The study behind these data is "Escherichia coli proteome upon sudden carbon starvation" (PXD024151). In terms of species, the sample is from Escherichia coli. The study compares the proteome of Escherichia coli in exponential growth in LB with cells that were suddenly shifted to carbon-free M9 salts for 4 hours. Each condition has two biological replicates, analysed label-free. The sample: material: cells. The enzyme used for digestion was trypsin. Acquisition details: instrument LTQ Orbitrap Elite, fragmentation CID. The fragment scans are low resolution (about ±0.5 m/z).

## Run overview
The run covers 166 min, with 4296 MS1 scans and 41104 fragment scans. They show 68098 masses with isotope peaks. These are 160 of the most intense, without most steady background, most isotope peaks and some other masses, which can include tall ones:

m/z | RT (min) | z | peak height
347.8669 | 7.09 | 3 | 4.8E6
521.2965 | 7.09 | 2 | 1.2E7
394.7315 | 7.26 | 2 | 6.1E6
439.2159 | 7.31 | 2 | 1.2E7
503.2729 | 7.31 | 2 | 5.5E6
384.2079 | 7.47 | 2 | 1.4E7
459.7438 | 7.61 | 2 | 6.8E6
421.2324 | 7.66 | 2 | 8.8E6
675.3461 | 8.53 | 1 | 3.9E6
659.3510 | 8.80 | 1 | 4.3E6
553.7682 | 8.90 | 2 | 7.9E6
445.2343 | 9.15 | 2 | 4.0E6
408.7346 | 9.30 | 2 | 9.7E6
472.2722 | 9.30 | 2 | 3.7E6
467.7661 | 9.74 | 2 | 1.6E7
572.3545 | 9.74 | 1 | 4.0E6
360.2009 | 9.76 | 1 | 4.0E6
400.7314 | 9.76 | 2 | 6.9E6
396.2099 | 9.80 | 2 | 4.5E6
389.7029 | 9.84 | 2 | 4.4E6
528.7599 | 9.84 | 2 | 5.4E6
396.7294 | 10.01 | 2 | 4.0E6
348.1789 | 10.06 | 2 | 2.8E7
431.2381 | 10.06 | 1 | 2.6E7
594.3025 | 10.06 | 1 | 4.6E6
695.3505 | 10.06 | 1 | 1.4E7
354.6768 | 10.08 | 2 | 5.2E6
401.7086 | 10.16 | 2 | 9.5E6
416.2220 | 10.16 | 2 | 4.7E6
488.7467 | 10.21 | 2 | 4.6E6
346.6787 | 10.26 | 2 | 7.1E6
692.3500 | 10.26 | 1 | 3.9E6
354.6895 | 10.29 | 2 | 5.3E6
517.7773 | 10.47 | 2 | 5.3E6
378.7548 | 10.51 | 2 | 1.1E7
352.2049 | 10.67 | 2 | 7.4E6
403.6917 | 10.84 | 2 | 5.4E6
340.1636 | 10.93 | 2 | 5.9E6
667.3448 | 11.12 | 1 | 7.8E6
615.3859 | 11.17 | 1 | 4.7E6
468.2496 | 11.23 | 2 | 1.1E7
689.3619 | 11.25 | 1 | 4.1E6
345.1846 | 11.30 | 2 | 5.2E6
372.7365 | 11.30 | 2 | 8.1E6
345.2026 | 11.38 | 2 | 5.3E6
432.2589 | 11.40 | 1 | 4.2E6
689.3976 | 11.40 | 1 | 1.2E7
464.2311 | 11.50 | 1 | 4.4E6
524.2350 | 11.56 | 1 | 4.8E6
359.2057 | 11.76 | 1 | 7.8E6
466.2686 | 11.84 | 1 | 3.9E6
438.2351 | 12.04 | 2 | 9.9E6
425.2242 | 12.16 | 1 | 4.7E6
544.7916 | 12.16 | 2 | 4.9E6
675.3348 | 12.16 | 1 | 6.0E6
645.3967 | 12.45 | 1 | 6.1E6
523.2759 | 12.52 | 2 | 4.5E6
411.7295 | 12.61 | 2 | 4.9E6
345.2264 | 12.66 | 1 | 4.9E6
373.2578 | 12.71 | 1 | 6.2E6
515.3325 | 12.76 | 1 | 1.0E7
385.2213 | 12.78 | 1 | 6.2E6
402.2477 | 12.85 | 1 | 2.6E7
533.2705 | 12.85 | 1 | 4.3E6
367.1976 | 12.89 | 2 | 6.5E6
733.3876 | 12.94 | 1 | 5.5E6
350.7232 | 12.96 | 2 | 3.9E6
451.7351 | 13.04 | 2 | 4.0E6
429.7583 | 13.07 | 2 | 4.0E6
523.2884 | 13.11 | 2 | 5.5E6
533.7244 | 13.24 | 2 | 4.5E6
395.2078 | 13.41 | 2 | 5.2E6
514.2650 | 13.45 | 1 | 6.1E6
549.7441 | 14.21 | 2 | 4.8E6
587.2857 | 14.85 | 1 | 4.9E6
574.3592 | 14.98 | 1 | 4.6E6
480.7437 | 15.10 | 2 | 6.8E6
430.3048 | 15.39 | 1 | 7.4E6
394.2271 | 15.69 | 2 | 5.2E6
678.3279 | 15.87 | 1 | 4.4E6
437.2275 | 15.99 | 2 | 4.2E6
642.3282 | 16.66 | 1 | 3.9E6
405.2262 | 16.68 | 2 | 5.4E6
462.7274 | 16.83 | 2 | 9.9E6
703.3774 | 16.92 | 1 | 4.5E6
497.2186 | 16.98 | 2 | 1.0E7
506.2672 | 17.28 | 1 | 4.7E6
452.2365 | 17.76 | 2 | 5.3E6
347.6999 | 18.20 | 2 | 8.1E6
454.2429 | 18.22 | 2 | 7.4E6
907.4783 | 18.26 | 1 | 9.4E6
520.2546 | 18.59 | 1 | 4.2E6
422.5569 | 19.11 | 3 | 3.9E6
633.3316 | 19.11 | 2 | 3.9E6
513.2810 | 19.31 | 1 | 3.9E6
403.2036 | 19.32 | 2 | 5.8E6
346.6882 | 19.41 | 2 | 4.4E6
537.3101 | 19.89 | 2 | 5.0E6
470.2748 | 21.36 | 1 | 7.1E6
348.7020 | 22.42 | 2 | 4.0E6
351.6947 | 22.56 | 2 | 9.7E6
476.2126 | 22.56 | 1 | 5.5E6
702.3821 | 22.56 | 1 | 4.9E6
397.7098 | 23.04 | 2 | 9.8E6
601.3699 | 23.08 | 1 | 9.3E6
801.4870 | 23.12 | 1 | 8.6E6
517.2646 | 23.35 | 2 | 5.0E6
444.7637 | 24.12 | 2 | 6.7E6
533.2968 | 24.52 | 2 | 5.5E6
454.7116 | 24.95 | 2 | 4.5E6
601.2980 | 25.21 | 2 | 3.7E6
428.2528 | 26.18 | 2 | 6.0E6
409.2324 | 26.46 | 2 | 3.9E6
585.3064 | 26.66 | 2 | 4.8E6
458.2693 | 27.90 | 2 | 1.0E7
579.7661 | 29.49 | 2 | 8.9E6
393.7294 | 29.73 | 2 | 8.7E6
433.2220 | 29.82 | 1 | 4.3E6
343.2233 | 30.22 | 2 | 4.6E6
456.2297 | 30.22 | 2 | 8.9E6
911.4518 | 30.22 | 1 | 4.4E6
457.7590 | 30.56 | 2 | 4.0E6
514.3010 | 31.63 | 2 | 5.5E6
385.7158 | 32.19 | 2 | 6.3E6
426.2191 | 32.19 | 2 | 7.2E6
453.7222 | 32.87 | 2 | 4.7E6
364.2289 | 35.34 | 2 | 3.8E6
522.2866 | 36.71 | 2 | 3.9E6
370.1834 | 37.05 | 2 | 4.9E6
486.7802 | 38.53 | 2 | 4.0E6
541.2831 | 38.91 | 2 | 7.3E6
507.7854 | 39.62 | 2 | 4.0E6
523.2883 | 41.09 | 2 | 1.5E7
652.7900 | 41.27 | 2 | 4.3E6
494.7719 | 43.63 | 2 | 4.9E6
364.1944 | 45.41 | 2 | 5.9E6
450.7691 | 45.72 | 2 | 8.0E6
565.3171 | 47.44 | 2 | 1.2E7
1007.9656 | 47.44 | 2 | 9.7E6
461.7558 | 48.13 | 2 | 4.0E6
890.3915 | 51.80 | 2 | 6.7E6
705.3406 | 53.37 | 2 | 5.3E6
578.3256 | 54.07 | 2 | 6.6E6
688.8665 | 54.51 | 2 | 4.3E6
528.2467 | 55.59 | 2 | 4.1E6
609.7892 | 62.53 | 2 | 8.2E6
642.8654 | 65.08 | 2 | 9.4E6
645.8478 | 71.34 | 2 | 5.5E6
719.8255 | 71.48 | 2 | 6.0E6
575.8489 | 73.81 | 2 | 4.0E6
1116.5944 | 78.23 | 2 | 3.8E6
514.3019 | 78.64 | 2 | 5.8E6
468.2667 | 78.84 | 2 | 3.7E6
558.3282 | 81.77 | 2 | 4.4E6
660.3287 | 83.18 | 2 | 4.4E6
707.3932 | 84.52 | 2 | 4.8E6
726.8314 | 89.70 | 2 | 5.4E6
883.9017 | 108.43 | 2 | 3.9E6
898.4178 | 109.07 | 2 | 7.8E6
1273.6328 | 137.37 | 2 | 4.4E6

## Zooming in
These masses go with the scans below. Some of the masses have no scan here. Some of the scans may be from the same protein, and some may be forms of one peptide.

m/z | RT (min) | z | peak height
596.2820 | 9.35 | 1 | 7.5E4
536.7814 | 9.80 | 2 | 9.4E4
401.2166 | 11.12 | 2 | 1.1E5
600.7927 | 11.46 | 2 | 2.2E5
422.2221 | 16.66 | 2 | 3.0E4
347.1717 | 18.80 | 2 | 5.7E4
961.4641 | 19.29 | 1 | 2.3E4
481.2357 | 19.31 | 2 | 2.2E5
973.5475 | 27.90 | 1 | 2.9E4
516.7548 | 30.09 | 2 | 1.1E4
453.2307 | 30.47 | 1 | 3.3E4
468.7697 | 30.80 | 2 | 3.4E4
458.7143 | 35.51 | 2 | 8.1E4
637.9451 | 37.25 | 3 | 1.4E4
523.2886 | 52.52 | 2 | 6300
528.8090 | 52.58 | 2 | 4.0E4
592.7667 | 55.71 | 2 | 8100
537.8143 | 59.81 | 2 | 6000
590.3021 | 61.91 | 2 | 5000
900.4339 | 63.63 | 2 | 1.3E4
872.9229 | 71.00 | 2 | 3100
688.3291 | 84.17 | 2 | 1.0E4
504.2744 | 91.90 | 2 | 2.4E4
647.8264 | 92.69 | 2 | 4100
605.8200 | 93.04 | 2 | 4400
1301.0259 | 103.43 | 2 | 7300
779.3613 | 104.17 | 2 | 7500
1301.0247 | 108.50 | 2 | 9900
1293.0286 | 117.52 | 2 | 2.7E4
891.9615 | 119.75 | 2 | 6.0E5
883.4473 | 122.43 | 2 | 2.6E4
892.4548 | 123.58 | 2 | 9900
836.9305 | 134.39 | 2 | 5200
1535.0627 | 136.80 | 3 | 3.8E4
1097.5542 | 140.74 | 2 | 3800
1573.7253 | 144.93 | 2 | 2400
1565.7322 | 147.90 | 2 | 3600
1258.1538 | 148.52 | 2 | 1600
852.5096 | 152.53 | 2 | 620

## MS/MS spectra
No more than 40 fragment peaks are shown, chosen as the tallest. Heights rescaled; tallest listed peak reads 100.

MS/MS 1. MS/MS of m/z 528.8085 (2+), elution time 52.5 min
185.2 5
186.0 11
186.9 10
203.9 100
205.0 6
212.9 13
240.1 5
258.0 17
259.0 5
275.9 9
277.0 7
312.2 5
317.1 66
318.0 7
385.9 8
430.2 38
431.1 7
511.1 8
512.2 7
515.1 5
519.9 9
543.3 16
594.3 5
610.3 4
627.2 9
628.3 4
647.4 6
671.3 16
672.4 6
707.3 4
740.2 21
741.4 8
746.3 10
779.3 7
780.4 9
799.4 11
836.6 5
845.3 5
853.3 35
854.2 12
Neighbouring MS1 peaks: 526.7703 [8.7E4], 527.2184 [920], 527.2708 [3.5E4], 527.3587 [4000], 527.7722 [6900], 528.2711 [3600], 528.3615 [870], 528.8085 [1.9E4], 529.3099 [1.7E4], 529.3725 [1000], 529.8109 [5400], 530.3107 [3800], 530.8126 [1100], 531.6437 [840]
Best candidate: AGEQQIIIGK, probability 99%
Marked peaks: y2 at 203.9, y3 at 317.1, y4 at 430.2, y5 at 543.3, y6 at 671.3, y7 at 799.4, b3 at 258.0, b4 at 385.9, b6 at 627.2, b7 at 740.2, b8 at 853.3, y2-H2O at 186.0, b3-H2O at 240.1, b6-NH3 at 610.3, precursor-H2O^2+ at 519.9, y4 iso1 at 431.1, b6 iso1 at 628.3, y6 iso1 at 672.4, b7 iso1 at 741.4, b8 iso1 at 854.2

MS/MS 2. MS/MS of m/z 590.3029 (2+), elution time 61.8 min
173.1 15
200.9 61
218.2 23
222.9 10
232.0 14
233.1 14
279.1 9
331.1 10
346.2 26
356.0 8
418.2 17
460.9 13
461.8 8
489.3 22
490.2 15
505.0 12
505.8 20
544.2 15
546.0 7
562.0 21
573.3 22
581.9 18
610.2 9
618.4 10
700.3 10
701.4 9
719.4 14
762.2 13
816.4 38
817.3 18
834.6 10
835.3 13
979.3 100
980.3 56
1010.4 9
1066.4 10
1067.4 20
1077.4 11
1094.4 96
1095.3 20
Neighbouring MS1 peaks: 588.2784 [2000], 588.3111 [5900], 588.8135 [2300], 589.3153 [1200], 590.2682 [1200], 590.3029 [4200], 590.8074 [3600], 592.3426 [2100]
Best candidate: LSYD(-h2o)TEASIAK, probability 80%
Marked peaks: y2 at 218.2, y3 at 331.1, y4 at 418.2, y5 at 489.3, y6 at 618.4, y7 at 719.4, y8 at 816.4, y9 at 979.3, y10 at 1066.4, b2 at 200.9, b4 at 460.9, b7 at 762.2, b3-H2O at 346.2, b5-H2O at 544.2, a2 at 173.1, y8 iso1 at 817.3, y9 iso1 at 980.3

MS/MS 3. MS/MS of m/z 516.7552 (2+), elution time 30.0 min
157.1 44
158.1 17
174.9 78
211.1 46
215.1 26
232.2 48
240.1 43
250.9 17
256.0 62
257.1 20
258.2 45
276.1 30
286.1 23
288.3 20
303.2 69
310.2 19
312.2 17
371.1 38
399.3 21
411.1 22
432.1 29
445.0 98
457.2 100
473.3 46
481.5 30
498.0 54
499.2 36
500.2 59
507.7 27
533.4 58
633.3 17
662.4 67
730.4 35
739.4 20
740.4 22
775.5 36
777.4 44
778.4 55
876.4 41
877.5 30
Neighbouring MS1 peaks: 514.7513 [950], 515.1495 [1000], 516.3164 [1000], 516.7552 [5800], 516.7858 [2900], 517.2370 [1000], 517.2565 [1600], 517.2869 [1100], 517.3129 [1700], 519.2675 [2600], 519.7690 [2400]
Best candidate: GVVDETEAGR, probability 99%
Marked peaks: y1 at 174.9, y2 at 232.2, y3 at 303.2, y4 at 432.1, y5 at 533.4, y6 at 662.4, y7 at 777.4, y8 at 876.4, b2 at 157.1, b3 at 256.0, b4 at 371.1, b5 at 500.2, b7 at 730.4, y2-NH3 at 215.1, y3-NH3 at 286.1, precursor-H2O^2+ at 507.7, y8 iso1 at 877.5

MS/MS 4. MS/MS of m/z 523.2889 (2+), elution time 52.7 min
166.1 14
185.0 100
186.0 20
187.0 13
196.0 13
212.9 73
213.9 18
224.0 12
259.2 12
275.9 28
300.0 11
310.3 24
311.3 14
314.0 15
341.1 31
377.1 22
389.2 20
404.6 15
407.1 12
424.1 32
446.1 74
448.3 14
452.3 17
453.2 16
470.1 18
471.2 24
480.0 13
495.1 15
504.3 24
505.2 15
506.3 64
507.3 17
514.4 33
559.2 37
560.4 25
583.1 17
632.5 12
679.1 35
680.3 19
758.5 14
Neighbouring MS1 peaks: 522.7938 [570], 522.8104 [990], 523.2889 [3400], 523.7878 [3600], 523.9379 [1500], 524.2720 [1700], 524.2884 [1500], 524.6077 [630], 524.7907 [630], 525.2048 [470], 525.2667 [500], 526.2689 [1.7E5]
Best candidate: QSAAELGLTR, probability 90%
Marked peaks: y2 at 275.9, y3 at 389.2, y4 at 446.1, y5 at 559.2, b4-NH3 at 341.1, b5-NH3 at 470.1, b6-NH3 at 583.1, precursor-H2O^2+ at 514.4

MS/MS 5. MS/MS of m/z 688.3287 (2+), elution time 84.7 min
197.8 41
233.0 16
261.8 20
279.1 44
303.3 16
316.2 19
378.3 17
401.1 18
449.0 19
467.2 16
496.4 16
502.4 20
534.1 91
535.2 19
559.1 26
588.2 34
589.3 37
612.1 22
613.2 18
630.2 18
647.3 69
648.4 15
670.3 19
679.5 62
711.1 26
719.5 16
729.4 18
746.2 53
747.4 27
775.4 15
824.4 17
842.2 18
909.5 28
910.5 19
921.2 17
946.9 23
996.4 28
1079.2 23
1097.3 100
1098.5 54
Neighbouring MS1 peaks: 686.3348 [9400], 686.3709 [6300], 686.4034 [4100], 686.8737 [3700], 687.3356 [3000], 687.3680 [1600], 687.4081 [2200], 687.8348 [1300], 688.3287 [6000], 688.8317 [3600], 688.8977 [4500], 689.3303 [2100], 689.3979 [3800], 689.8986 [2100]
Best candidate: MM(ox)TSYVIGQAMK, probability 60%; or M(ox)MTSYVIGQAMK, probability 35%
Too few site-determining ions to place the modification firmly.
Marked peaks, taking the likeliest candidate: y5 at 534.1, y6 at 647.3, y7 at 746.2, y8 at 909.5, y9 at 996.4, y10 at 1097.3, b2 at 279.1, b4 at 467.2, b5 at 630.2, b7 at 842.2, b4-H2O at 449.0, b5-H2O at 612.1, b6-H2O at 711.1, b6 or y7-NH3 at 729.4, precursor-H2O^2+ at 679.5, y5 iso1 at 535.2, y6 iso1 at 648.4, y7 iso1 at 747.4, y8 iso1 at 910.5, y10 iso1 at 1098.5

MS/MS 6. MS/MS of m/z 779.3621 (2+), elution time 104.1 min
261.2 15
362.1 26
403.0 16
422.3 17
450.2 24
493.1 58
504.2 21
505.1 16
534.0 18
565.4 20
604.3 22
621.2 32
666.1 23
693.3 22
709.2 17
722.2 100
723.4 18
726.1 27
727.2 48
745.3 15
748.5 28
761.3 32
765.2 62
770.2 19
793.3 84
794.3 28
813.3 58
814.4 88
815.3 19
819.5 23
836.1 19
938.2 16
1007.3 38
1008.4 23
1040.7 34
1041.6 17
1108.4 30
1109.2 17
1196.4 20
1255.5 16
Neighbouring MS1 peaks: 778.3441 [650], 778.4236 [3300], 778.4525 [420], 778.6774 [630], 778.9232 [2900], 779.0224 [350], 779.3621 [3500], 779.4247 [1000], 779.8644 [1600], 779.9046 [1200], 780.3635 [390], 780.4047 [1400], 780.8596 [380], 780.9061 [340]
Best candidate: GMNFTDVATQMTNK, probability 99%
Marked peaks: y2 at 261.2, y3 at 362.1, y4 at 493.1, y5 at 621.2, y6 at 722.2, y7 at 793.3, y9 at 1007.3, y9^2+ at 504.2, y10 at 1108.4, y11 at 1255.5, b4 at 450.2, b6 at 666.1, b7 at 765.2, b8 at 836.1, b11 at 1196.4, b5-NH3 at 534.0, precursor-H2O^2+ at 770.2, y6 iso1 at 723.4, y7 iso1 at 794.3, y9 iso1 at 1008.4, y10 iso1 at 1109.2

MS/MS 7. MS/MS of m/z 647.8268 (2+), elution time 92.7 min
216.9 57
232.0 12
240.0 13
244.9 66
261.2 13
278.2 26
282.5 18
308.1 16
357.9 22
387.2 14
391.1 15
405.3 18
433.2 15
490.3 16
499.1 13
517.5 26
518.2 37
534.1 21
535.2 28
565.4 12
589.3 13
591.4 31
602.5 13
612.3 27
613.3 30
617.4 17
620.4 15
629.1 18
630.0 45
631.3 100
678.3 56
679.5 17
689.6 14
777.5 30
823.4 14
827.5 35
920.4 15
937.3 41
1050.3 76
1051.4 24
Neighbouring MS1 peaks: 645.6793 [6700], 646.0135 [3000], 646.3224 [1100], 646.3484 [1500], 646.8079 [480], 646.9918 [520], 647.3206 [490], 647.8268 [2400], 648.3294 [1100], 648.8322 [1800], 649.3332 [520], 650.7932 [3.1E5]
Best candidate: IMLC(cam)VSDTIDK, probability 99%
Marked peaks: y6 at 678.3, y7 at 777.5, y8 at 937.3, y9 at 1050.3, b2 at 244.9, b4 at 518.2, b5 at 617.4, b8 at 920.4, a2 at 216.9, a4 at 490.3, b3 or y3-NH3 at 357.9, y5 or y10^2+ at 591.4, y6 iso1 at 679.5, y9 iso1 at 1051.4

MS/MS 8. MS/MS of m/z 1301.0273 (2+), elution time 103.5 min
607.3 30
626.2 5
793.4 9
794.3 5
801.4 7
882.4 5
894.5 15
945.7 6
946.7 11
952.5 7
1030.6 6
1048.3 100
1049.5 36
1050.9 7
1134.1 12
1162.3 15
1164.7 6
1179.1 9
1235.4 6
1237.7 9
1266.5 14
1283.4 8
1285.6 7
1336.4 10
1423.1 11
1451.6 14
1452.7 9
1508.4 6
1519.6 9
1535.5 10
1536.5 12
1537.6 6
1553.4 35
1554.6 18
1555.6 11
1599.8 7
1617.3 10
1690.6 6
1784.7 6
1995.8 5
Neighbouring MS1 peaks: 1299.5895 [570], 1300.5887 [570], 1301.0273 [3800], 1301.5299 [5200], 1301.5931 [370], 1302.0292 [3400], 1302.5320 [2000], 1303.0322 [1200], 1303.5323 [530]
Best candidate: GGNMVDQDWM(ox)DSSNPGTWTDESR, probability 85%
Marked peaks: y5 at 607.3, y6 at 793.4, y7 at 894.5, y9 at 1048.3, y10 at 1162.3, y12 at 1336.4, y13 at 1451.6, y15 at 1784.7, b14 at 1553.4, b14-H2O at 1535.5, b14-NH3 at 1536.5, b16-NH3 at 1690.6, y6 iso1 at 794.3, y9 iso1 at 1049.5, y13 iso1 at 1452.7, b14-NH3 iso1 at 1537.6, b14 iso1 at 1554.6

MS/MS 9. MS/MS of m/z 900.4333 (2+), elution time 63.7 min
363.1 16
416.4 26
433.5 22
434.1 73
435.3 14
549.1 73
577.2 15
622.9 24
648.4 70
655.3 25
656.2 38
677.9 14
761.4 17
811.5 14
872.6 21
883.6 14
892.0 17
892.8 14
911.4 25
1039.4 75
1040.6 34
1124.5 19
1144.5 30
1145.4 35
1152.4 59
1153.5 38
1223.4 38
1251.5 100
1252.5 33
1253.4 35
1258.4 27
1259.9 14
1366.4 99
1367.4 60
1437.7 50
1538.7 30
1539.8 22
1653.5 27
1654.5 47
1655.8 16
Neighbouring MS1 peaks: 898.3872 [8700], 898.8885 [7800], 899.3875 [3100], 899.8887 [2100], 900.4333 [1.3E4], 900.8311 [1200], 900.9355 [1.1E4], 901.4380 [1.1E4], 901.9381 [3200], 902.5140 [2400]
Best candidate: (pyro)-QQSNDRAQQIVDATDK, probability 99%
Marked peaks: y3 at 363.1, y4 at 434.1, y5 at 549.1, y6 at 648.4, y7 at 761.4, y11^2+ at 622.9, b8 at 911.4, b9 at 1039.4, b10 at 1152.4, b11 at 1251.5, b12 at 1366.4, b13 at 1437.7, b14 at 1538.7, b15 at 1653.5, a10 at 1124.5, y4 iso1 at 435.3, b9 iso1 at 1040.6, b10 iso1 at 1153.5, b11 iso1 at 1252.5, b12 iso1 at 1367.4, b14 iso1 at 1539.8

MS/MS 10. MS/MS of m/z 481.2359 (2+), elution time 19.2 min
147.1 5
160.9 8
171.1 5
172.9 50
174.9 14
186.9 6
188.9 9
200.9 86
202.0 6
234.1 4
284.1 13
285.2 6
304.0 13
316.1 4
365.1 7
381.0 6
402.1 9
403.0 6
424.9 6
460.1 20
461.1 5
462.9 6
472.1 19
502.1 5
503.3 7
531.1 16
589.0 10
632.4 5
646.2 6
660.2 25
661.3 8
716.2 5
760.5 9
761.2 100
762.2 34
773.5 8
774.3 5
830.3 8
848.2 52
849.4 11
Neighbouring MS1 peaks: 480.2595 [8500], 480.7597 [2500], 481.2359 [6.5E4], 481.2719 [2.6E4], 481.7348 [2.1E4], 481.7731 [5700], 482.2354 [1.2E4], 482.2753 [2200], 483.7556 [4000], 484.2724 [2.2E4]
Best candidate: ISN(deam)GEGVER, probability 99%
Marked peaks: y1 at 174.9, y2 at 304.0, y4 at 460.1, y5 at 589.0, y6 at 646.2, y7 at 761.2, y7^2+ at 381.0, y8 at 848.2, b2 at 200.9, b3 at 316.1, b5 at 502.1, y8-H2O at 830.3, a2 at 172.9, precursor-H2O^2+ at 472.1, y4 iso1 at 461.1, y7 iso1 at 762.2, y8 iso1 at 849.4

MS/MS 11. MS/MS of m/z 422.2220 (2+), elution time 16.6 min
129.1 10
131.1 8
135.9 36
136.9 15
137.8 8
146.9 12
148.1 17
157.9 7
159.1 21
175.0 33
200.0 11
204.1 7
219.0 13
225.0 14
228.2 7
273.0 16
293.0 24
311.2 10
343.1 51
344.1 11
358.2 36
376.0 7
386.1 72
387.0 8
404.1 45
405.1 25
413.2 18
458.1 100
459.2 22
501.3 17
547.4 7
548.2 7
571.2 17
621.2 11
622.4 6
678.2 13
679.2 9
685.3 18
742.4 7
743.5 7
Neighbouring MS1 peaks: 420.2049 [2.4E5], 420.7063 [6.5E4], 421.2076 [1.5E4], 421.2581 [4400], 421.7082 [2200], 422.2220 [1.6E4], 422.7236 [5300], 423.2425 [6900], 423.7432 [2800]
Best candidate: ASNIDPAR, probability 99%
Marked peaks: y1 at 175.0, y3 at 343.1, y4 at 458.1, y5 at 571.2, y6 at 685.3, b2 at 159.1, b3 at 273.0, b4 at 386.1, b5 at 501.3, y1-NH3 at 157.9, y2-H2O at 228.2, a2 at 131.1, precursor-H2O^2+ at 413.2, b4 iso1 at 387.0, y4 iso1 at 459.2

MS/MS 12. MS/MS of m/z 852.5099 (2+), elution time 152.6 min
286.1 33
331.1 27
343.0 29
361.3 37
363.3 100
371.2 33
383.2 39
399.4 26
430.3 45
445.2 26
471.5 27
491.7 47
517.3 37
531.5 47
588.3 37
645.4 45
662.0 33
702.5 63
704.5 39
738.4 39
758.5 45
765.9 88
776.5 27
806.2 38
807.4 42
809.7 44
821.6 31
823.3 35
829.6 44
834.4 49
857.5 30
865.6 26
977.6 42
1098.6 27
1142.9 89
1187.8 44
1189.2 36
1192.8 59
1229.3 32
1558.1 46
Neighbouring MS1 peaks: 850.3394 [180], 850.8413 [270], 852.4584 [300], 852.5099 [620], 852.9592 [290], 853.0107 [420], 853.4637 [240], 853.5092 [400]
Best candidate: LGDILSQLYLASAVLK, probability 99%
Marked peaks: y4 at 430.3, y5 at 517.3, y6 at 588.3, y9 at 977.6, y11 at 1192.8, b3 at 286.1, b4 at 399.4, b11 at 1187.8, b15 at 1558.1, b10-H2O at 1098.6

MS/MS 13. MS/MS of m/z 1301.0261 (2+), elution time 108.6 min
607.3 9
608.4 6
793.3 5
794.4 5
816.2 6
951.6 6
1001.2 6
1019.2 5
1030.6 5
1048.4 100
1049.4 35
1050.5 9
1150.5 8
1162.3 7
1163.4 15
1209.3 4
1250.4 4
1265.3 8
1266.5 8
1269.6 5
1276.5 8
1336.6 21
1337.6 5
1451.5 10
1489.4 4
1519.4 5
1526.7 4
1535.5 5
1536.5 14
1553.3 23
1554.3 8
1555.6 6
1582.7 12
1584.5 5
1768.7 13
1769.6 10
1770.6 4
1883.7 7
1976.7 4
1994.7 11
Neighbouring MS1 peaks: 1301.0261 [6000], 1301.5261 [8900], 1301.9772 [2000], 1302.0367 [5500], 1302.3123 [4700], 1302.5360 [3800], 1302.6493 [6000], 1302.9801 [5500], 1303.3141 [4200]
The same precursor as scan 8, but 5 min later. A modification may sit on another residue here, which would move the fragments between the two sites. Shared peaks include scan 8's b14, y5, y6, y9, y10, y12 and y13.
Best candidate: GGNM(ox)VDQDWMDSSNPGTWTDESR, probability 90%
Marked peaks: y5 at 607.3, y6 at 793.3, y9 at 1048.4, y10 at 1162.3, y12 at 1336.6, y13 at 1451.5, y14 at 1582.7, y15 at 1768.7, y16 at 1883.7, b9 at 1019.2, b10 at 1150.5, b11 at 1265.3, b14 at 1553.3, b18 at 1994.7, y9-H2O at 1030.6, b8-NH3 at 816.2, b9-H2O at 1001.2, b14-H2O at 1535.5, b14-NH3 at 1536.5, b18-H2O at 1976.7, y9 iso1 at 1049.4, y12 iso1 at 1337.6, b14 iso1 at 1554.3, y15 iso1 at 1769.6

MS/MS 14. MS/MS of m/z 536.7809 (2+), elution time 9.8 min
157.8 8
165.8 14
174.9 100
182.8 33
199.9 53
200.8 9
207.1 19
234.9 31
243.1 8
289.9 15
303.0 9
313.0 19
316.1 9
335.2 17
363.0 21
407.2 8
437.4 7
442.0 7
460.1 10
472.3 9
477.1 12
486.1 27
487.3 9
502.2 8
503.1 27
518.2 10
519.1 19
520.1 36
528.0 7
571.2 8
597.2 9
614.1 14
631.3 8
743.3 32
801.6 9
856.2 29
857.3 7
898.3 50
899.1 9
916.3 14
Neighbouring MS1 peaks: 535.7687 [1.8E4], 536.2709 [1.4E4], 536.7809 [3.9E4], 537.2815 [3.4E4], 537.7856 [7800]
Best candidate: AQLEQGRDR, probability 99%
Marked peaks: y1 at 174.9, y2 at 289.9, y4 at 503.1, y5 at 631.3, y5^2+ at 316.1, y7^2+ at 437.4, b2 at 199.9, b3 at 313.0, b4 at 442.0, b8 at 898.3, y4-NH3 at 486.1, y4-H2O^2+ at 243.1, y5-NH3 at 614.1, y7-NH3 at 856.2, b2-NH3 at 182.8, y7-NH3 iso1 at 857.3, b8 iso1 at 899.1

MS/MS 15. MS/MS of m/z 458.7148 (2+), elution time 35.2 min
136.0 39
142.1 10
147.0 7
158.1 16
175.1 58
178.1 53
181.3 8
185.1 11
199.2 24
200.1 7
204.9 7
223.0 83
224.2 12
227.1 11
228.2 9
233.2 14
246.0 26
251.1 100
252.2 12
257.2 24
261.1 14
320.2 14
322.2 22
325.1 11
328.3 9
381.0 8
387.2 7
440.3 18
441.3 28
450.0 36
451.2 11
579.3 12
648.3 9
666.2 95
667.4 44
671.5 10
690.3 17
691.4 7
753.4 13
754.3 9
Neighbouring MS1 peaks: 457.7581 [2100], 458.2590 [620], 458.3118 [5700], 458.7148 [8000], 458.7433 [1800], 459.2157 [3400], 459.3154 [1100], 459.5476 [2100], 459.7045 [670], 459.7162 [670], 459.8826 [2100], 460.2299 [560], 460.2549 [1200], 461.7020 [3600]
Best candidate: YSSEQFR, probability 99%
Marked peaks: y1 at 175.1, y2 at 322.2, y4 at 579.3, y5 at 666.2, y6 at 753.4, b2 at 251.1, y1-NH3 at 158.1, y5-H2O at 648.3, b2-H2O at 233.2, b3-H2O at 320.2, a2 at 223.0, precursor-H2O^2+ at 450.0, y5 iso1 at 667.4

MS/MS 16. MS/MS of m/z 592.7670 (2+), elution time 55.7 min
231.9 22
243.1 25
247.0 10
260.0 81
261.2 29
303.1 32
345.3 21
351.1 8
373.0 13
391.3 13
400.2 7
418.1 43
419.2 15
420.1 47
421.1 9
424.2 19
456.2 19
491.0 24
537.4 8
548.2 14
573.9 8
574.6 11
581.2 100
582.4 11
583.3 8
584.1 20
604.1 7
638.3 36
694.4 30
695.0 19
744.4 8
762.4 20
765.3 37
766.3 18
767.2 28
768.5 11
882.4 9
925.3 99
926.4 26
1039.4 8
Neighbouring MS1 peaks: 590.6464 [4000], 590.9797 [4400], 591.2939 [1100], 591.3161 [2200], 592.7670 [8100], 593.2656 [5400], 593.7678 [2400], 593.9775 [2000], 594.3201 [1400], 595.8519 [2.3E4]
Best candidate: MQC(cam)ALYDAGR, probability 99%
Marked peaks: y3 at 303.1, y4 at 418.1, y5 at 581.2, y6 at 694.4, y7 at 765.3, y8 at 925.3, b2 at 260.0, b3 at 420.1, b4 at 491.0, b5 at 604.1, b6 at 767.2, y4-H2O at 400.2, b2-NH3 at 243.1, a2 or y2 at 231.9, y4 iso1 at 419.2, b3 iso1 at 421.1, y7 iso1 at 766.3, y8 iso1 at 926.4

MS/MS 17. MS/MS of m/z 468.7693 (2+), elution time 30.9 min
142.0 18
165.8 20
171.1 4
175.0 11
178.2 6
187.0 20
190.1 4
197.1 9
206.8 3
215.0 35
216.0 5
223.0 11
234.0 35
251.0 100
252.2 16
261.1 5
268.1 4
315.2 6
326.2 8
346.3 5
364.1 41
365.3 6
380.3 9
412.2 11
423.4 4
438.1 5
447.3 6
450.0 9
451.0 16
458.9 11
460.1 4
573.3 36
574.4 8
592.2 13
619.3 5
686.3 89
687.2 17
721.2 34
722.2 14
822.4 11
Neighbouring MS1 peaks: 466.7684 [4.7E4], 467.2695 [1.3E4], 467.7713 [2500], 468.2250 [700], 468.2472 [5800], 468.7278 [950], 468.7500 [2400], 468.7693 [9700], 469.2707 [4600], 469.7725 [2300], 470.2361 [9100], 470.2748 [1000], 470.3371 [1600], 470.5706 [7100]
Best candidate: IHLTPAER, probability 99%
Marked peaks: y1 at 175.0, y5 at 573.3, y6 at 686.3, y7^2+ at 412.2, b2 at 251.0, b3 at 364.1, b3-H2O at 346.3, b4-H2O at 447.3, a2 at 223.0, b3 iso1 at 365.3, y5 iso1 at 574.4, y6 iso1 at 687.2

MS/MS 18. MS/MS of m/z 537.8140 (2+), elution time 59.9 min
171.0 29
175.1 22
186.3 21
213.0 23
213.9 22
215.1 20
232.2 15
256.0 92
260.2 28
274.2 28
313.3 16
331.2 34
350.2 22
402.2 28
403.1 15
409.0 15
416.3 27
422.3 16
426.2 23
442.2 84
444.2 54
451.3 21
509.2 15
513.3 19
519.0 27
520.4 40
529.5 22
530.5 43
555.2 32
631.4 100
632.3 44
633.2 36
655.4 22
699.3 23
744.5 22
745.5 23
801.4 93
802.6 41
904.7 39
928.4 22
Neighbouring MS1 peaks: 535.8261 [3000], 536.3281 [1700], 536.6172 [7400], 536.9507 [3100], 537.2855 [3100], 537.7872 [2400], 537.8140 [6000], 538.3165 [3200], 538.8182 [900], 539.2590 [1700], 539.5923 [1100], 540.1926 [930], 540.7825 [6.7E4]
Best candidate: SSVGLTQAALK, probability 99%
Marked peaks: y2 at 260.2, y3 at 331.2, y4 at 402.2, y5 at 530.5, y6 at 631.4, y7 at 744.5, y8 at 801.4, b2 at 175.1, b3 at 274.2, b5 at 444.2, y5-NH3 at 513.3, b5-H2O at 426.2, b7-H2O at 655.4, a5 at 416.3, y3-H2O or b4-H2O at 313.3, y6 iso1 at 632.3

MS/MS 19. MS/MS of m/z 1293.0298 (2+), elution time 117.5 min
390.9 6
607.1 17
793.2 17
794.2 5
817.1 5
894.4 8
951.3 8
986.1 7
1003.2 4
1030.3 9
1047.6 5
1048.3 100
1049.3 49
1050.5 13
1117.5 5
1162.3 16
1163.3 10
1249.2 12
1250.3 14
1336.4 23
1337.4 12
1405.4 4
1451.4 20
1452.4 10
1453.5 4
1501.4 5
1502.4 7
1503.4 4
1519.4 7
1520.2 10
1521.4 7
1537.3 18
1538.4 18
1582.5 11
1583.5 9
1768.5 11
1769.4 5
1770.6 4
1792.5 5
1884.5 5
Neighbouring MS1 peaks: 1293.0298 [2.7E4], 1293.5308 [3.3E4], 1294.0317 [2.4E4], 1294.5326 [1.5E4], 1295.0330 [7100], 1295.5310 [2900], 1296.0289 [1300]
Against scan 13, this peptide measures about 15.99 Da lighter. The peaks in common include scan 13's y5, y6, y9, y10, y12, y13, y14 and y15. Moved by the same mass: that scan's b9 to 1003.2, b14 to 1537.3.
Best candidate: GGNMVDQDWMDSSNPGTWTDESR, probability 99%
Marked peaks: y3 at 390.9, y5 at 607.1, y6 at 793.2, y7 at 894.4, y8 at 951.3, y9 at 1048.3, y10 at 1162.3, y12 at 1336.4, y13 at 1451.4, y14 at 1582.5, y15 at 1768.5, b8 at 817.1, b9 at 1003.2, b14 at 1537.3, b17 at 1792.5, y9-H2O at 1030.3, b9-NH3 at 986.1, b10-NH3 at 1117.5, b13-H2O at 1405.4, b14-H2O at 1519.4, b14-NH3 at 1520.2, b11 or y11 at 1249.2, y6 iso1 at 794.2, y9 iso1 at 1049.3, y10 iso1 at 1163.3, y12 iso1 at 1337.4, y13 iso1 at 1452.4, b14-NH3 iso1 at 1521.4, b14 iso1 at 1538.4, y14 iso1 at 1583.5, y15 iso1 at 1769.4

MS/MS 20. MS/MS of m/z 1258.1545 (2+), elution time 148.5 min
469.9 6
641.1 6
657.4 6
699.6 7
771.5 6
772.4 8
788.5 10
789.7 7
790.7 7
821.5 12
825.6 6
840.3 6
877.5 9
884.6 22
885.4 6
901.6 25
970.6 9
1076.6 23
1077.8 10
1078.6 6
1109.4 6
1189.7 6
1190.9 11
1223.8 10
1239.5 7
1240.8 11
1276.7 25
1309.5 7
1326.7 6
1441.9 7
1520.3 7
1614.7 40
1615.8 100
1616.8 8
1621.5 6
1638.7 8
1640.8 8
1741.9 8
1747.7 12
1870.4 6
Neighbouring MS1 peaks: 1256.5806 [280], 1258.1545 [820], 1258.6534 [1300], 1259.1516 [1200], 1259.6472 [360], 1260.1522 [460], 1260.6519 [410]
Best candidate: GAINWDLMPQISIGAAGWTTLGSR, probability 90%
Marked peaks: y8 at 877.5, y11 at 1076.6, y12 at 1189.7, y13 at 1276.7, y16 at 1614.7, b6 at 657.4, b8 at 901.6, b11 at 1239.5, b12 at 1326.7, b16 at 1638.7, b8-NH3 at 884.6, b10-NH3 at 1109.4, b12-NH3 at 1309.5, a9 at 970.6, b8-NH3 iso1 at 885.4, y11 iso1 at 1077.8

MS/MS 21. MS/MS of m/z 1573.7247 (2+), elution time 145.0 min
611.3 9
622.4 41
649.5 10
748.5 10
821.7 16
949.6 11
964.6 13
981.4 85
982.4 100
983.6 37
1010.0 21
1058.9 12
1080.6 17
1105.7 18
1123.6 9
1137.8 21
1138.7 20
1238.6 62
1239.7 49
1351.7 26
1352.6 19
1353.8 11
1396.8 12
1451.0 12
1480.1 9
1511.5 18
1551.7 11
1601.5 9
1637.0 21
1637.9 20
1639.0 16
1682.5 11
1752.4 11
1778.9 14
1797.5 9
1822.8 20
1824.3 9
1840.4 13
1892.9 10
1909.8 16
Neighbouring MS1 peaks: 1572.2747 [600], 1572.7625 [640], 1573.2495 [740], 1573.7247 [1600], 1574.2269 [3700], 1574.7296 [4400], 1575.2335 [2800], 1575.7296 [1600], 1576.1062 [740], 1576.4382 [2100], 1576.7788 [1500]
Best candidate: LPM(ox)NFQPYDSDADWVITGVPFDMATSGR, probability 90%
Marked peaks: y6 at 622.4, y9 at 981.4, y10 at 1080.6, y11 at 1137.8, y12 at 1238.6, y13 at 1351.7, y14 at 1451.0, y15 at 1637.0, y17 at 1822.8, y9-NH3 at 964.6, b9-NH3 at 1105.7, b15-NH3 at 1778.9, y12 iso1 at 1239.7, y13 iso1 at 1352.6, y15 iso1 at 1637.9

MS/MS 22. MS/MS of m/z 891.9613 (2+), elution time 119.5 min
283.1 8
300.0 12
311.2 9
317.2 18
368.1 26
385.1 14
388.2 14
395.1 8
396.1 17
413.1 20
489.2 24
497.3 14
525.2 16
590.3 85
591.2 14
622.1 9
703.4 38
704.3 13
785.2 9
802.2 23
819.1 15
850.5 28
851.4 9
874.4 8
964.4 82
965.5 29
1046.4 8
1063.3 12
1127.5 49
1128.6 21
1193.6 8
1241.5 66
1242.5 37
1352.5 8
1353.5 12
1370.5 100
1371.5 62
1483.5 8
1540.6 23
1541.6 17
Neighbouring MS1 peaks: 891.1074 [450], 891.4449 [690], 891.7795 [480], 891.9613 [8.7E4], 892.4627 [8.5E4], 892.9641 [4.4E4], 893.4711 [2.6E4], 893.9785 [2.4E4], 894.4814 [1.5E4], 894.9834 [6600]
Best candidate: NGAGIENYNFITTAGLK, probability 99%
Marked peaks: y3 at 317.2, y4 at 388.2, y5 at 489.2, y6 at 590.3, y7 at 703.4, y8 at 850.5, y9 at 964.4, y10 at 1127.5, y11 at 1241.5, y12 at 1370.5, y13 at 1483.5, y14 at 1540.6, b4 at 300.0, b5 at 413.1, b8 at 819.1, b11 at 1193.6, y12-H2O at 1352.5, y12-NH3 at 1353.5, b4-NH3 at 283.1, b5-H2O at 395.1, b5-NH3 at 396.1, b6-NH3 at 525.2, b8-NH3 at 802.2, b10-NH3 at 1063.3, a5 at 385.1, y6 iso1 at 591.2, y7 iso1 at 704.3, y8 iso1 at 851.4, y9 iso1 at 965.5, y10 iso1 at 1128.6, y11 iso1 at 1242.5, y12 iso1 at 1371.5, y14 iso1 at 1541.6

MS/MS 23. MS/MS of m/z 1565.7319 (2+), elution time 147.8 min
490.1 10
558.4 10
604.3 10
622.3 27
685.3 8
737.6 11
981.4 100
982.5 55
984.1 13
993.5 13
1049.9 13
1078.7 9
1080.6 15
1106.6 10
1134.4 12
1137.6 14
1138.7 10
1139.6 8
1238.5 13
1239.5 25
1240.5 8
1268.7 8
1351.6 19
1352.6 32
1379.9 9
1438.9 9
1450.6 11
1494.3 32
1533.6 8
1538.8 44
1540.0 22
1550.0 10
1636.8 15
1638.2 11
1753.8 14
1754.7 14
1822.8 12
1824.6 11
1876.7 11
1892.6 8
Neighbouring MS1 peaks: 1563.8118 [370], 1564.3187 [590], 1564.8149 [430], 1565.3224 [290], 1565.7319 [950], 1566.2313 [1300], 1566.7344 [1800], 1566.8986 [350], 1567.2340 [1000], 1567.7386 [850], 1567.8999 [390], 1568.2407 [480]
Against scan 21, the neutral mass is about 15.99 Da lighter. Shared peaks include that scan's y9, y10, y11, y12, y13, y14, y15 and y17.
Best candidate: LPMNFQPYDSDADWVITGVPFDMATSGR, probability 90%
Marked peaks: y6 at 622.3, y9 at 981.4, y10 at 1080.6, y11 at 1137.6, y12 at 1238.5, y13 at 1351.6, y14 at 1450.6, y15 at 1636.8, y17 at 1822.8, b9 at 1106.6, b13 at 1494.3, b16 at 1892.6, y6-H2O at 604.3, y9 iso1 at 982.5, y11 iso1 at 1138.7

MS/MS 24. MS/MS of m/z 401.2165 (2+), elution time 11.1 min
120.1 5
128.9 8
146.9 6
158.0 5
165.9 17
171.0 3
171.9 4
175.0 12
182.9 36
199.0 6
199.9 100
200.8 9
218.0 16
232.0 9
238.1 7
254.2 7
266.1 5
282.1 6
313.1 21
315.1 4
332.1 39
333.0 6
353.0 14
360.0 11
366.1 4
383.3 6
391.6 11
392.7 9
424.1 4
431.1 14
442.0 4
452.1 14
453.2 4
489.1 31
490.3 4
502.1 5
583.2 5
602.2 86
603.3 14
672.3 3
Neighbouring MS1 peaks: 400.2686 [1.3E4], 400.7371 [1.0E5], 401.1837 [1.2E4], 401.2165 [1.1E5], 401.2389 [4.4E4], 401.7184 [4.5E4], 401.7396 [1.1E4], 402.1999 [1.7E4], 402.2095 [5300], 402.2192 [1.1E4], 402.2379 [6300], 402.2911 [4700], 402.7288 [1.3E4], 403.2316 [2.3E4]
Against scan 14, the neutral mass is about 271.13 Da lighter. The peaks in common include scan 14's b2, b3 and y1. Moved by the same mass: that scan's y4 to 232.0 (y2 here), y5 to 360.0 (y3 here).
Best candidate: AQLEQGR, probability 99%
Marked peaks: y1 at 175.0, y2 at 232.0, y3 at 360.0, y4 at 489.1, y5 at 602.2, b2 at 199.9, b3 at 313.1, y1-NH3 at 158.0, b4-H2O at 424.1, a2 at 171.9, y4 iso1 at 490.3, y5 iso1 at 603.3

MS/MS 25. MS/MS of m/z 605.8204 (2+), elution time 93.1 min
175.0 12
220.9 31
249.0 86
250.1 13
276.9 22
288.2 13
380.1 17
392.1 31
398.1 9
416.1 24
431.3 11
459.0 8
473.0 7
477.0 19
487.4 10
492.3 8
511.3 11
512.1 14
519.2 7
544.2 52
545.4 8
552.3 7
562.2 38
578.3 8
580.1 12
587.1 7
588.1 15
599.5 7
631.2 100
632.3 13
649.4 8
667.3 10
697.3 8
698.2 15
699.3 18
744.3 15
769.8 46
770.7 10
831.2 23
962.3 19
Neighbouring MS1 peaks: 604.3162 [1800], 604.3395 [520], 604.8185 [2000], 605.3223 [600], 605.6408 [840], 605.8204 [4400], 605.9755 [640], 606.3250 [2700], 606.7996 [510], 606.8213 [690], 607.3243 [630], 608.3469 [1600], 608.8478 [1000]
Best candidate: TFMSISGAQIR, probability 99%
Marked peaks: y1 at 175.0, y2 at 288.2, y3 at 416.1, y4 at 487.4, y5 at 544.2, y6 at 631.2, y7 at 744.3, y8 at 831.2, y9 at 962.3, b2 at 249.0, b3 at 380.1, b5 at 580.1, b6 at 667.3, y3-H2O at 398.1, b5-H2O at 562.2, b6-H2O at 649.4, a2 at 220.9, a5 at 552.3, y5 iso1 at 545.4, y6 iso1 at 632.3

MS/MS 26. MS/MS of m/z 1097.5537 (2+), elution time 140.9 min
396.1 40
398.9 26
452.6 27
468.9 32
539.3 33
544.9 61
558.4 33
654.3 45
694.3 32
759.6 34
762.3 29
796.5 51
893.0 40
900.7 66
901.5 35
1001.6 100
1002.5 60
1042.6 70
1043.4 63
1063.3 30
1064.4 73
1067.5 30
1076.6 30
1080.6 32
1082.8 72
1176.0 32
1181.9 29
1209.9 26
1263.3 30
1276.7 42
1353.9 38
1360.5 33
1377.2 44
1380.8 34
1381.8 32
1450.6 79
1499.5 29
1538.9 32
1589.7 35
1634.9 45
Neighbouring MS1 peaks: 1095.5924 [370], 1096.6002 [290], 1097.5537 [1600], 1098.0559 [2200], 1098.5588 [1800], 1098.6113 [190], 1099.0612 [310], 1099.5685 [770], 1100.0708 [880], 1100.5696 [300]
Compared with scan 22, this peptide measures about 411.18 Da heavier. Moved by the same mass: scan 22's y5 to 900.7 (y8 here), y6 to 1001.6 (y9 here), y10 to 1538.9 (y13 here).
Best candidate: NGAGIENYNFITTAGLKYTF, probability 90%
Marked peaks: y4 at 558.4, y8 at 900.7, y9 at 1001.6, y13 at 1538.9, b10 at 1080.6, b12-H2O at 1276.7, y9 iso1 at 1002.5

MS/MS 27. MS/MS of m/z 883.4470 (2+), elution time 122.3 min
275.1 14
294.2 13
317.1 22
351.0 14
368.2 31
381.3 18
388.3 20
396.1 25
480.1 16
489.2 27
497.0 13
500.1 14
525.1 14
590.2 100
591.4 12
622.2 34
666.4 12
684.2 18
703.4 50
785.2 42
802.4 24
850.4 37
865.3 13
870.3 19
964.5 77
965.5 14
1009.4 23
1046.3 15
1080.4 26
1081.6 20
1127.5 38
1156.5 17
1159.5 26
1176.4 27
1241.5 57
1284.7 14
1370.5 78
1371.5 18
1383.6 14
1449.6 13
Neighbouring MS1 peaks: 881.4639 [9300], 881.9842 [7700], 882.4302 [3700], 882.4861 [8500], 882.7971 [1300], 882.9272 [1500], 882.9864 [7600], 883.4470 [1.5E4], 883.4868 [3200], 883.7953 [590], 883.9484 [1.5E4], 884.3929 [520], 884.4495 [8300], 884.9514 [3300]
Relative to scan 22, the neutral mass is about 17.03 Da lighter. The peaks in common include scan 22's y5, y6, y7, y8, y9, y10, y11 and y12. Moved by the same mass: that scan's b5 to 396.1, b11 to 1176.4.
Best candidate: N(-nh3)GAGIENYNFITTAGLK, probability 70%
Marked peaks: y3 at 317.1, y4 at 388.3, y5 at 489.2, y6 at 590.2, y7 at 703.4, y8 at 850.4, y9 at 964.5, y10 at 1127.5, y11 at 1241.5, y12 at 1370.5, b5 at 396.1, b6 at 525.1, b11 at 1176.4, b14 at 1449.6, b7-NH3 at 622.2, b8-NH3 at 785.2, b10-NH3 at 1046.3, b11-NH3 at 1159.5, a5 at 368.2, a6 at 497.0, y6 iso1 at 591.4, y9 iso1 at 965.5, y12 iso1 at 1371.5

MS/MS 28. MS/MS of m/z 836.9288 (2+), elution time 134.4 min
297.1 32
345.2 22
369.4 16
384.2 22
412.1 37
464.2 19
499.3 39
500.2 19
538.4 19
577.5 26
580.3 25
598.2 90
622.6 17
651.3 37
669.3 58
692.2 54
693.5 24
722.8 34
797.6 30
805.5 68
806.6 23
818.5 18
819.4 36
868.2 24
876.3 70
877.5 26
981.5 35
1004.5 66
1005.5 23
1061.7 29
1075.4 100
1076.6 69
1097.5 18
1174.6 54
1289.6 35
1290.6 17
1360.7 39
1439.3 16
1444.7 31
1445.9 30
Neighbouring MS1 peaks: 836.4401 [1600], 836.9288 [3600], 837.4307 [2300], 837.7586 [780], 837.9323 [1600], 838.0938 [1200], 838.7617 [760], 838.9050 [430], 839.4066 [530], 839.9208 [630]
Best candidate: SPQADVAQALDTLESK, probability 99%
Marked peaks: y5 at 577.5, y6 at 692.2, y7 at 805.5, y8 at 876.3, y9 at 1004.5, y10 at 1075.4, y10^2+ at 538.4, y11 at 1174.6, y12 at 1289.6, y13 at 1360.7, b4 at 384.2, b5 at 499.3, b6 at 598.2, b7 at 669.3, b8 at 797.6, b9 at 868.2, b10 at 981.5, y3-H2O at 345.2, b6-H2O at 580.3, b7-H2O at 651.3, y7 iso1 at 806.6, y8 iso1 at 877.5, y9 iso1 at 1005.5, y10 iso1 at 1076.6, y12 iso1 at 1290.6

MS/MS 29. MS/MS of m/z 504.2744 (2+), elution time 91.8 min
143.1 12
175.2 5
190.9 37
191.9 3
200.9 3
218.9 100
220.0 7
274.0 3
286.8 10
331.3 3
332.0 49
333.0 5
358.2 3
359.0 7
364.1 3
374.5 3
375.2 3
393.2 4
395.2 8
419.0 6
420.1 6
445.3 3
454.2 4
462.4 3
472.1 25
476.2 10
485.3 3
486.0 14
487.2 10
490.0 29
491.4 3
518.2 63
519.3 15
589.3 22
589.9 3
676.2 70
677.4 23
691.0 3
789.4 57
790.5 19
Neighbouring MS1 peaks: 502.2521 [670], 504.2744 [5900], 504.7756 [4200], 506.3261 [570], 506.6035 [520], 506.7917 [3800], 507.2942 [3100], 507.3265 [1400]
Best candidate: SMISAPVFR, probability 99%
Marked peaks: y4 at 518.2, y5 at 589.3, y6 at 676.2, y7 at 789.4, y7^2+ at 395.2, b2 at 218.9, b3 at 332.0, b4 at 419.0, b5 at 490.0, b2-H2O at 200.9, b5-H2O at 472.1, a2 at 190.9, y4 iso1 at 519.3, y6 iso1 at 677.4, y7 iso1 at 790.5

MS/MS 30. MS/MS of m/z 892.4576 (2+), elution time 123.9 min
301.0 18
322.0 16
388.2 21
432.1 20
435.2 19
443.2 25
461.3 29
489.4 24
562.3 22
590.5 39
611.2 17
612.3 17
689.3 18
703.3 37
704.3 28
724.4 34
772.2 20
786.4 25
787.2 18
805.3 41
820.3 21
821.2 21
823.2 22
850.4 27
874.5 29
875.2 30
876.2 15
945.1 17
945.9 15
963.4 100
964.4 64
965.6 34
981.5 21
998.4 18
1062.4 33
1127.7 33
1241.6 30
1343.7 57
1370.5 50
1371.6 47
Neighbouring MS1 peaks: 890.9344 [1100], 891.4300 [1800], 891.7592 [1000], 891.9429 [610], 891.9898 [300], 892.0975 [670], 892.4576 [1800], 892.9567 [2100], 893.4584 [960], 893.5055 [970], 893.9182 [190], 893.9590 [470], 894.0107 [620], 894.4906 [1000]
Relative to scan 22, the neutral mass is about 0.99 Da heavier. Shared peaks include scan 22's y4, y5, y6, y7, y8, y10, y11 and y12.
Best candidate: N(deam)GAGIENYNFITTAGLK, probability 80%; or NGAGIENYNFITTAGLK with an M+1 precursor, probability 10%
Marked peaks, taking the likeliest candidate: y4 at 388.2, y5 at 489.4, y6 at 590.5, y7 at 703.3, y8 at 850.4, y10 at 1127.7, y11 at 1241.6, y12 at 1370.5, b4 at 301.0, b8 at 820.3, y12 iso1 at 1371.6

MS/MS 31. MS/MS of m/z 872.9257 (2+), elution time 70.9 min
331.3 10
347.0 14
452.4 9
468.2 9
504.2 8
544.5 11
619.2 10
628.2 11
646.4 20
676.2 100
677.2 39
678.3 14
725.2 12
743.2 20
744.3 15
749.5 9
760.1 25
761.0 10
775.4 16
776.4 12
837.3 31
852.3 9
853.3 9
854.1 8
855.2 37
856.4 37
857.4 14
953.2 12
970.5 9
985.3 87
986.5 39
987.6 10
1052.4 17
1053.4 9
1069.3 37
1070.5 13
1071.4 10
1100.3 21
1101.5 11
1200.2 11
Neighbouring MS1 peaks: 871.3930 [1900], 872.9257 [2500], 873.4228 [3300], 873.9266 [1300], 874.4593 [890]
Best candidate: VAC(cam)DVTNPLVGDNGASR, probability 99%
Marked peaks: y5 at 504.2, y6 at 619.2, y7 at 676.2, y8 at 775.4, y10 at 985.3, b6 at 646.4, b7 at 760.1, b10 at 1069.3, b6-H2O at 628.2, b7-NH3 at 743.2, b9-NH3 at 953.2, b10-NH3 at 1052.4, y7 iso1 at 677.2, b7 iso1 at 761.0, b10-NH3 iso1 at 1053.4

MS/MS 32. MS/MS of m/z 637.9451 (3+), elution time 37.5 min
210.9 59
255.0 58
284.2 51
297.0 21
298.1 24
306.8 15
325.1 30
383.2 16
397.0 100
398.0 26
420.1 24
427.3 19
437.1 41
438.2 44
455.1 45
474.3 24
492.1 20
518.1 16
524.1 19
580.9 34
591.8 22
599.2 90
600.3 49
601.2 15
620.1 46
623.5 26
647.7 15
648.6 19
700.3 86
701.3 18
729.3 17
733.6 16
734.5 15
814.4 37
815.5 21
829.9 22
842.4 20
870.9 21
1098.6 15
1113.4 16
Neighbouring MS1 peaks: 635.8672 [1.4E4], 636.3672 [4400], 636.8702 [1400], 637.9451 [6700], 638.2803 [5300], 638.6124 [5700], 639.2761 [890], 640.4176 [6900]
Best candidate: GNTS(-h2o)LYDHNNNTSDYSK, probability 50%; or GNT(-h2o)SLYDHNNNTSDYSK, probability 35%
Too few site-determining ions to place the modification firmly.
Marked peaks, taking the likeliest candidate: y3 at 397.0, y5 at 599.2, y6 at 700.3, y7 at 814.4, y11^2+ at 647.7, y12^2+ at 729.3, y15^2+ at 870.9, y15^3+ at 580.9, b5 at 455.1, b3-H2O at 255.0, b4-NH3 at 325.1, b5-H2O at 437.1, b5-NH3 at 438.2, y3 iso1 at 398.0, y6 iso1 at 701.3, y7 iso1 at 815.5

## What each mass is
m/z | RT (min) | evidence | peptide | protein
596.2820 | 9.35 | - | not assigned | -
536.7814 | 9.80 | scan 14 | AQLEQGRDR | rapA
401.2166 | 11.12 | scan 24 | AQLEQGR | rapA
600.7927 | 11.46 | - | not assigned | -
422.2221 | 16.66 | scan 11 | ASNIDPAR | lolE
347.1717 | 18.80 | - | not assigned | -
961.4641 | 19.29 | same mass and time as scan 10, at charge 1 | ISN(deam)GEGVER | rplS
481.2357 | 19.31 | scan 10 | ISN(deam)GEGVER | rplS
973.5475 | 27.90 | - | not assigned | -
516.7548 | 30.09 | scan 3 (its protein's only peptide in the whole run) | GVVDETEAGR | tusD (rests on one peptide)
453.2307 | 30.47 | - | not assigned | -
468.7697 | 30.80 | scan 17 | IHLTPAER | pitA
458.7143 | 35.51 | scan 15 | YSSEQFR | rapA
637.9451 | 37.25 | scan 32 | GNTS(-h2o)LYDHNNNTSDYSK (site uncertain) | ompT
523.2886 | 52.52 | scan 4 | QSAAELGLTR | rlmC
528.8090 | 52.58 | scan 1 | AGEQQIIIGK | lolE
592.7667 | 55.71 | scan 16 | MQC(cam)ALYDAGR | rlmC
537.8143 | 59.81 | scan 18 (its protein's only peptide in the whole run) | SSVGLTQAALK | yhfZ (rests on one peptide)
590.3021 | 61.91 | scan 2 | LSYD(-h2o)TEASIAK (uncertain) | talB, if the peptide is right
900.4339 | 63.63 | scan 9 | (pyro)-QQSNDRAQQIVDATDK | talB
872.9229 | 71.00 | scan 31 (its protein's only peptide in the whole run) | VAC(cam)DVTNPLVGDNGASR | garK (rests on one peptide)
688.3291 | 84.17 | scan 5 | MM(ox)TSYVIGQAMK (site uncertain) | dacA
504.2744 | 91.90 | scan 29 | SMISAPVFR | fadE
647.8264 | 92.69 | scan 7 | IMLC(cam)VSDTIDK | pitA
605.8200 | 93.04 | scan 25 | TFMSISGAQIR | nadR
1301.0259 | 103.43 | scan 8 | GGNMVDQDWM(ox)DSSNPGTWTDESR | ompT
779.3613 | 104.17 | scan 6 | GMNFTDVATQMTNK | asmA
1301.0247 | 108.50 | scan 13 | GGNM(ox)VDQDWMDSSNPGTWTDESR | ompT
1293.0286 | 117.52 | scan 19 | GGNMVDQDWMDSSNPGTWTDESR | ompT
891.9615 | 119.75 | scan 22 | NGAGIENYNFITTAGLK | ompT (or a close relative)
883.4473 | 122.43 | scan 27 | N(-nh3)GAGIENYNFITTAGLK (uncertain) | ompT (or a close relative), if the peptide is right
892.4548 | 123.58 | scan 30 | N(deam)GAGIENYNFITTAGLK (modification uncertain) | ompT (or a close relative)
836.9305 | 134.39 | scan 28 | SPQADVAQALDTLESK | pncB
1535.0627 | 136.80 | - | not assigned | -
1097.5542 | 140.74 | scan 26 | NGAGIENYNFITTAGLKYTF | ompT (or a close relative)
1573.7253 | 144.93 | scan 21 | LPM(ox)NFQPYDSDADWVITGVPFDMATSGR | speB
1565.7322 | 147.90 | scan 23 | LPMNFQPYDSDADWVITGVPFDMATSGR | speB
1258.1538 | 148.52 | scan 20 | GAINWDLMPQISIGAAGWTTLGSR | ompT
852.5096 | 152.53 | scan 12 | LGDILSQLYLASAVLK | fadE

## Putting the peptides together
- Scans 1 and 11: 2 peptides of Lipoprotein-releasing system transmembrane protein LolE (lolE, P75958). These scans cover residues 143-152 and 402-409 of its 414 residues.
- Scans 4 and 16: 2 peptides of 23S rRNA (uracil(747)-C(5))-methyltransferase RlmC (rlmC, P75817). These scans cover residues 1-10 and 273-282 of its 375 residues.
- Scans 7 and 17: 2 peptides of Low-affinity inorganic phosphate transporter PitA (pitA, P0AFJ9). These scans cover residues 190-197 and 343-353 of its 499 residues.
- Scans 8, 13, 19, 20, 22, 26, 30 and 32: 5 peptides of Protease 7 (ompT, P09169). These scans cover residues 74-120 and 281-317 of its 317 residues. 2 of the peptides could also come from a close relative. Scan 27 may belong here too.
- Scans 12 and 29: 2 peptides of Acyl-coenzyme A dehydrogenase (fadE, Q47146). These scans cover residues 66-74 and 611-626 of its 814 residues.
- Scans 14, 15 and 24: 3 peptides of RNA polymerase-associated protein RapA (rapA, P60241). These scans cover residues 135-141 and 679-687 of its 968 residues.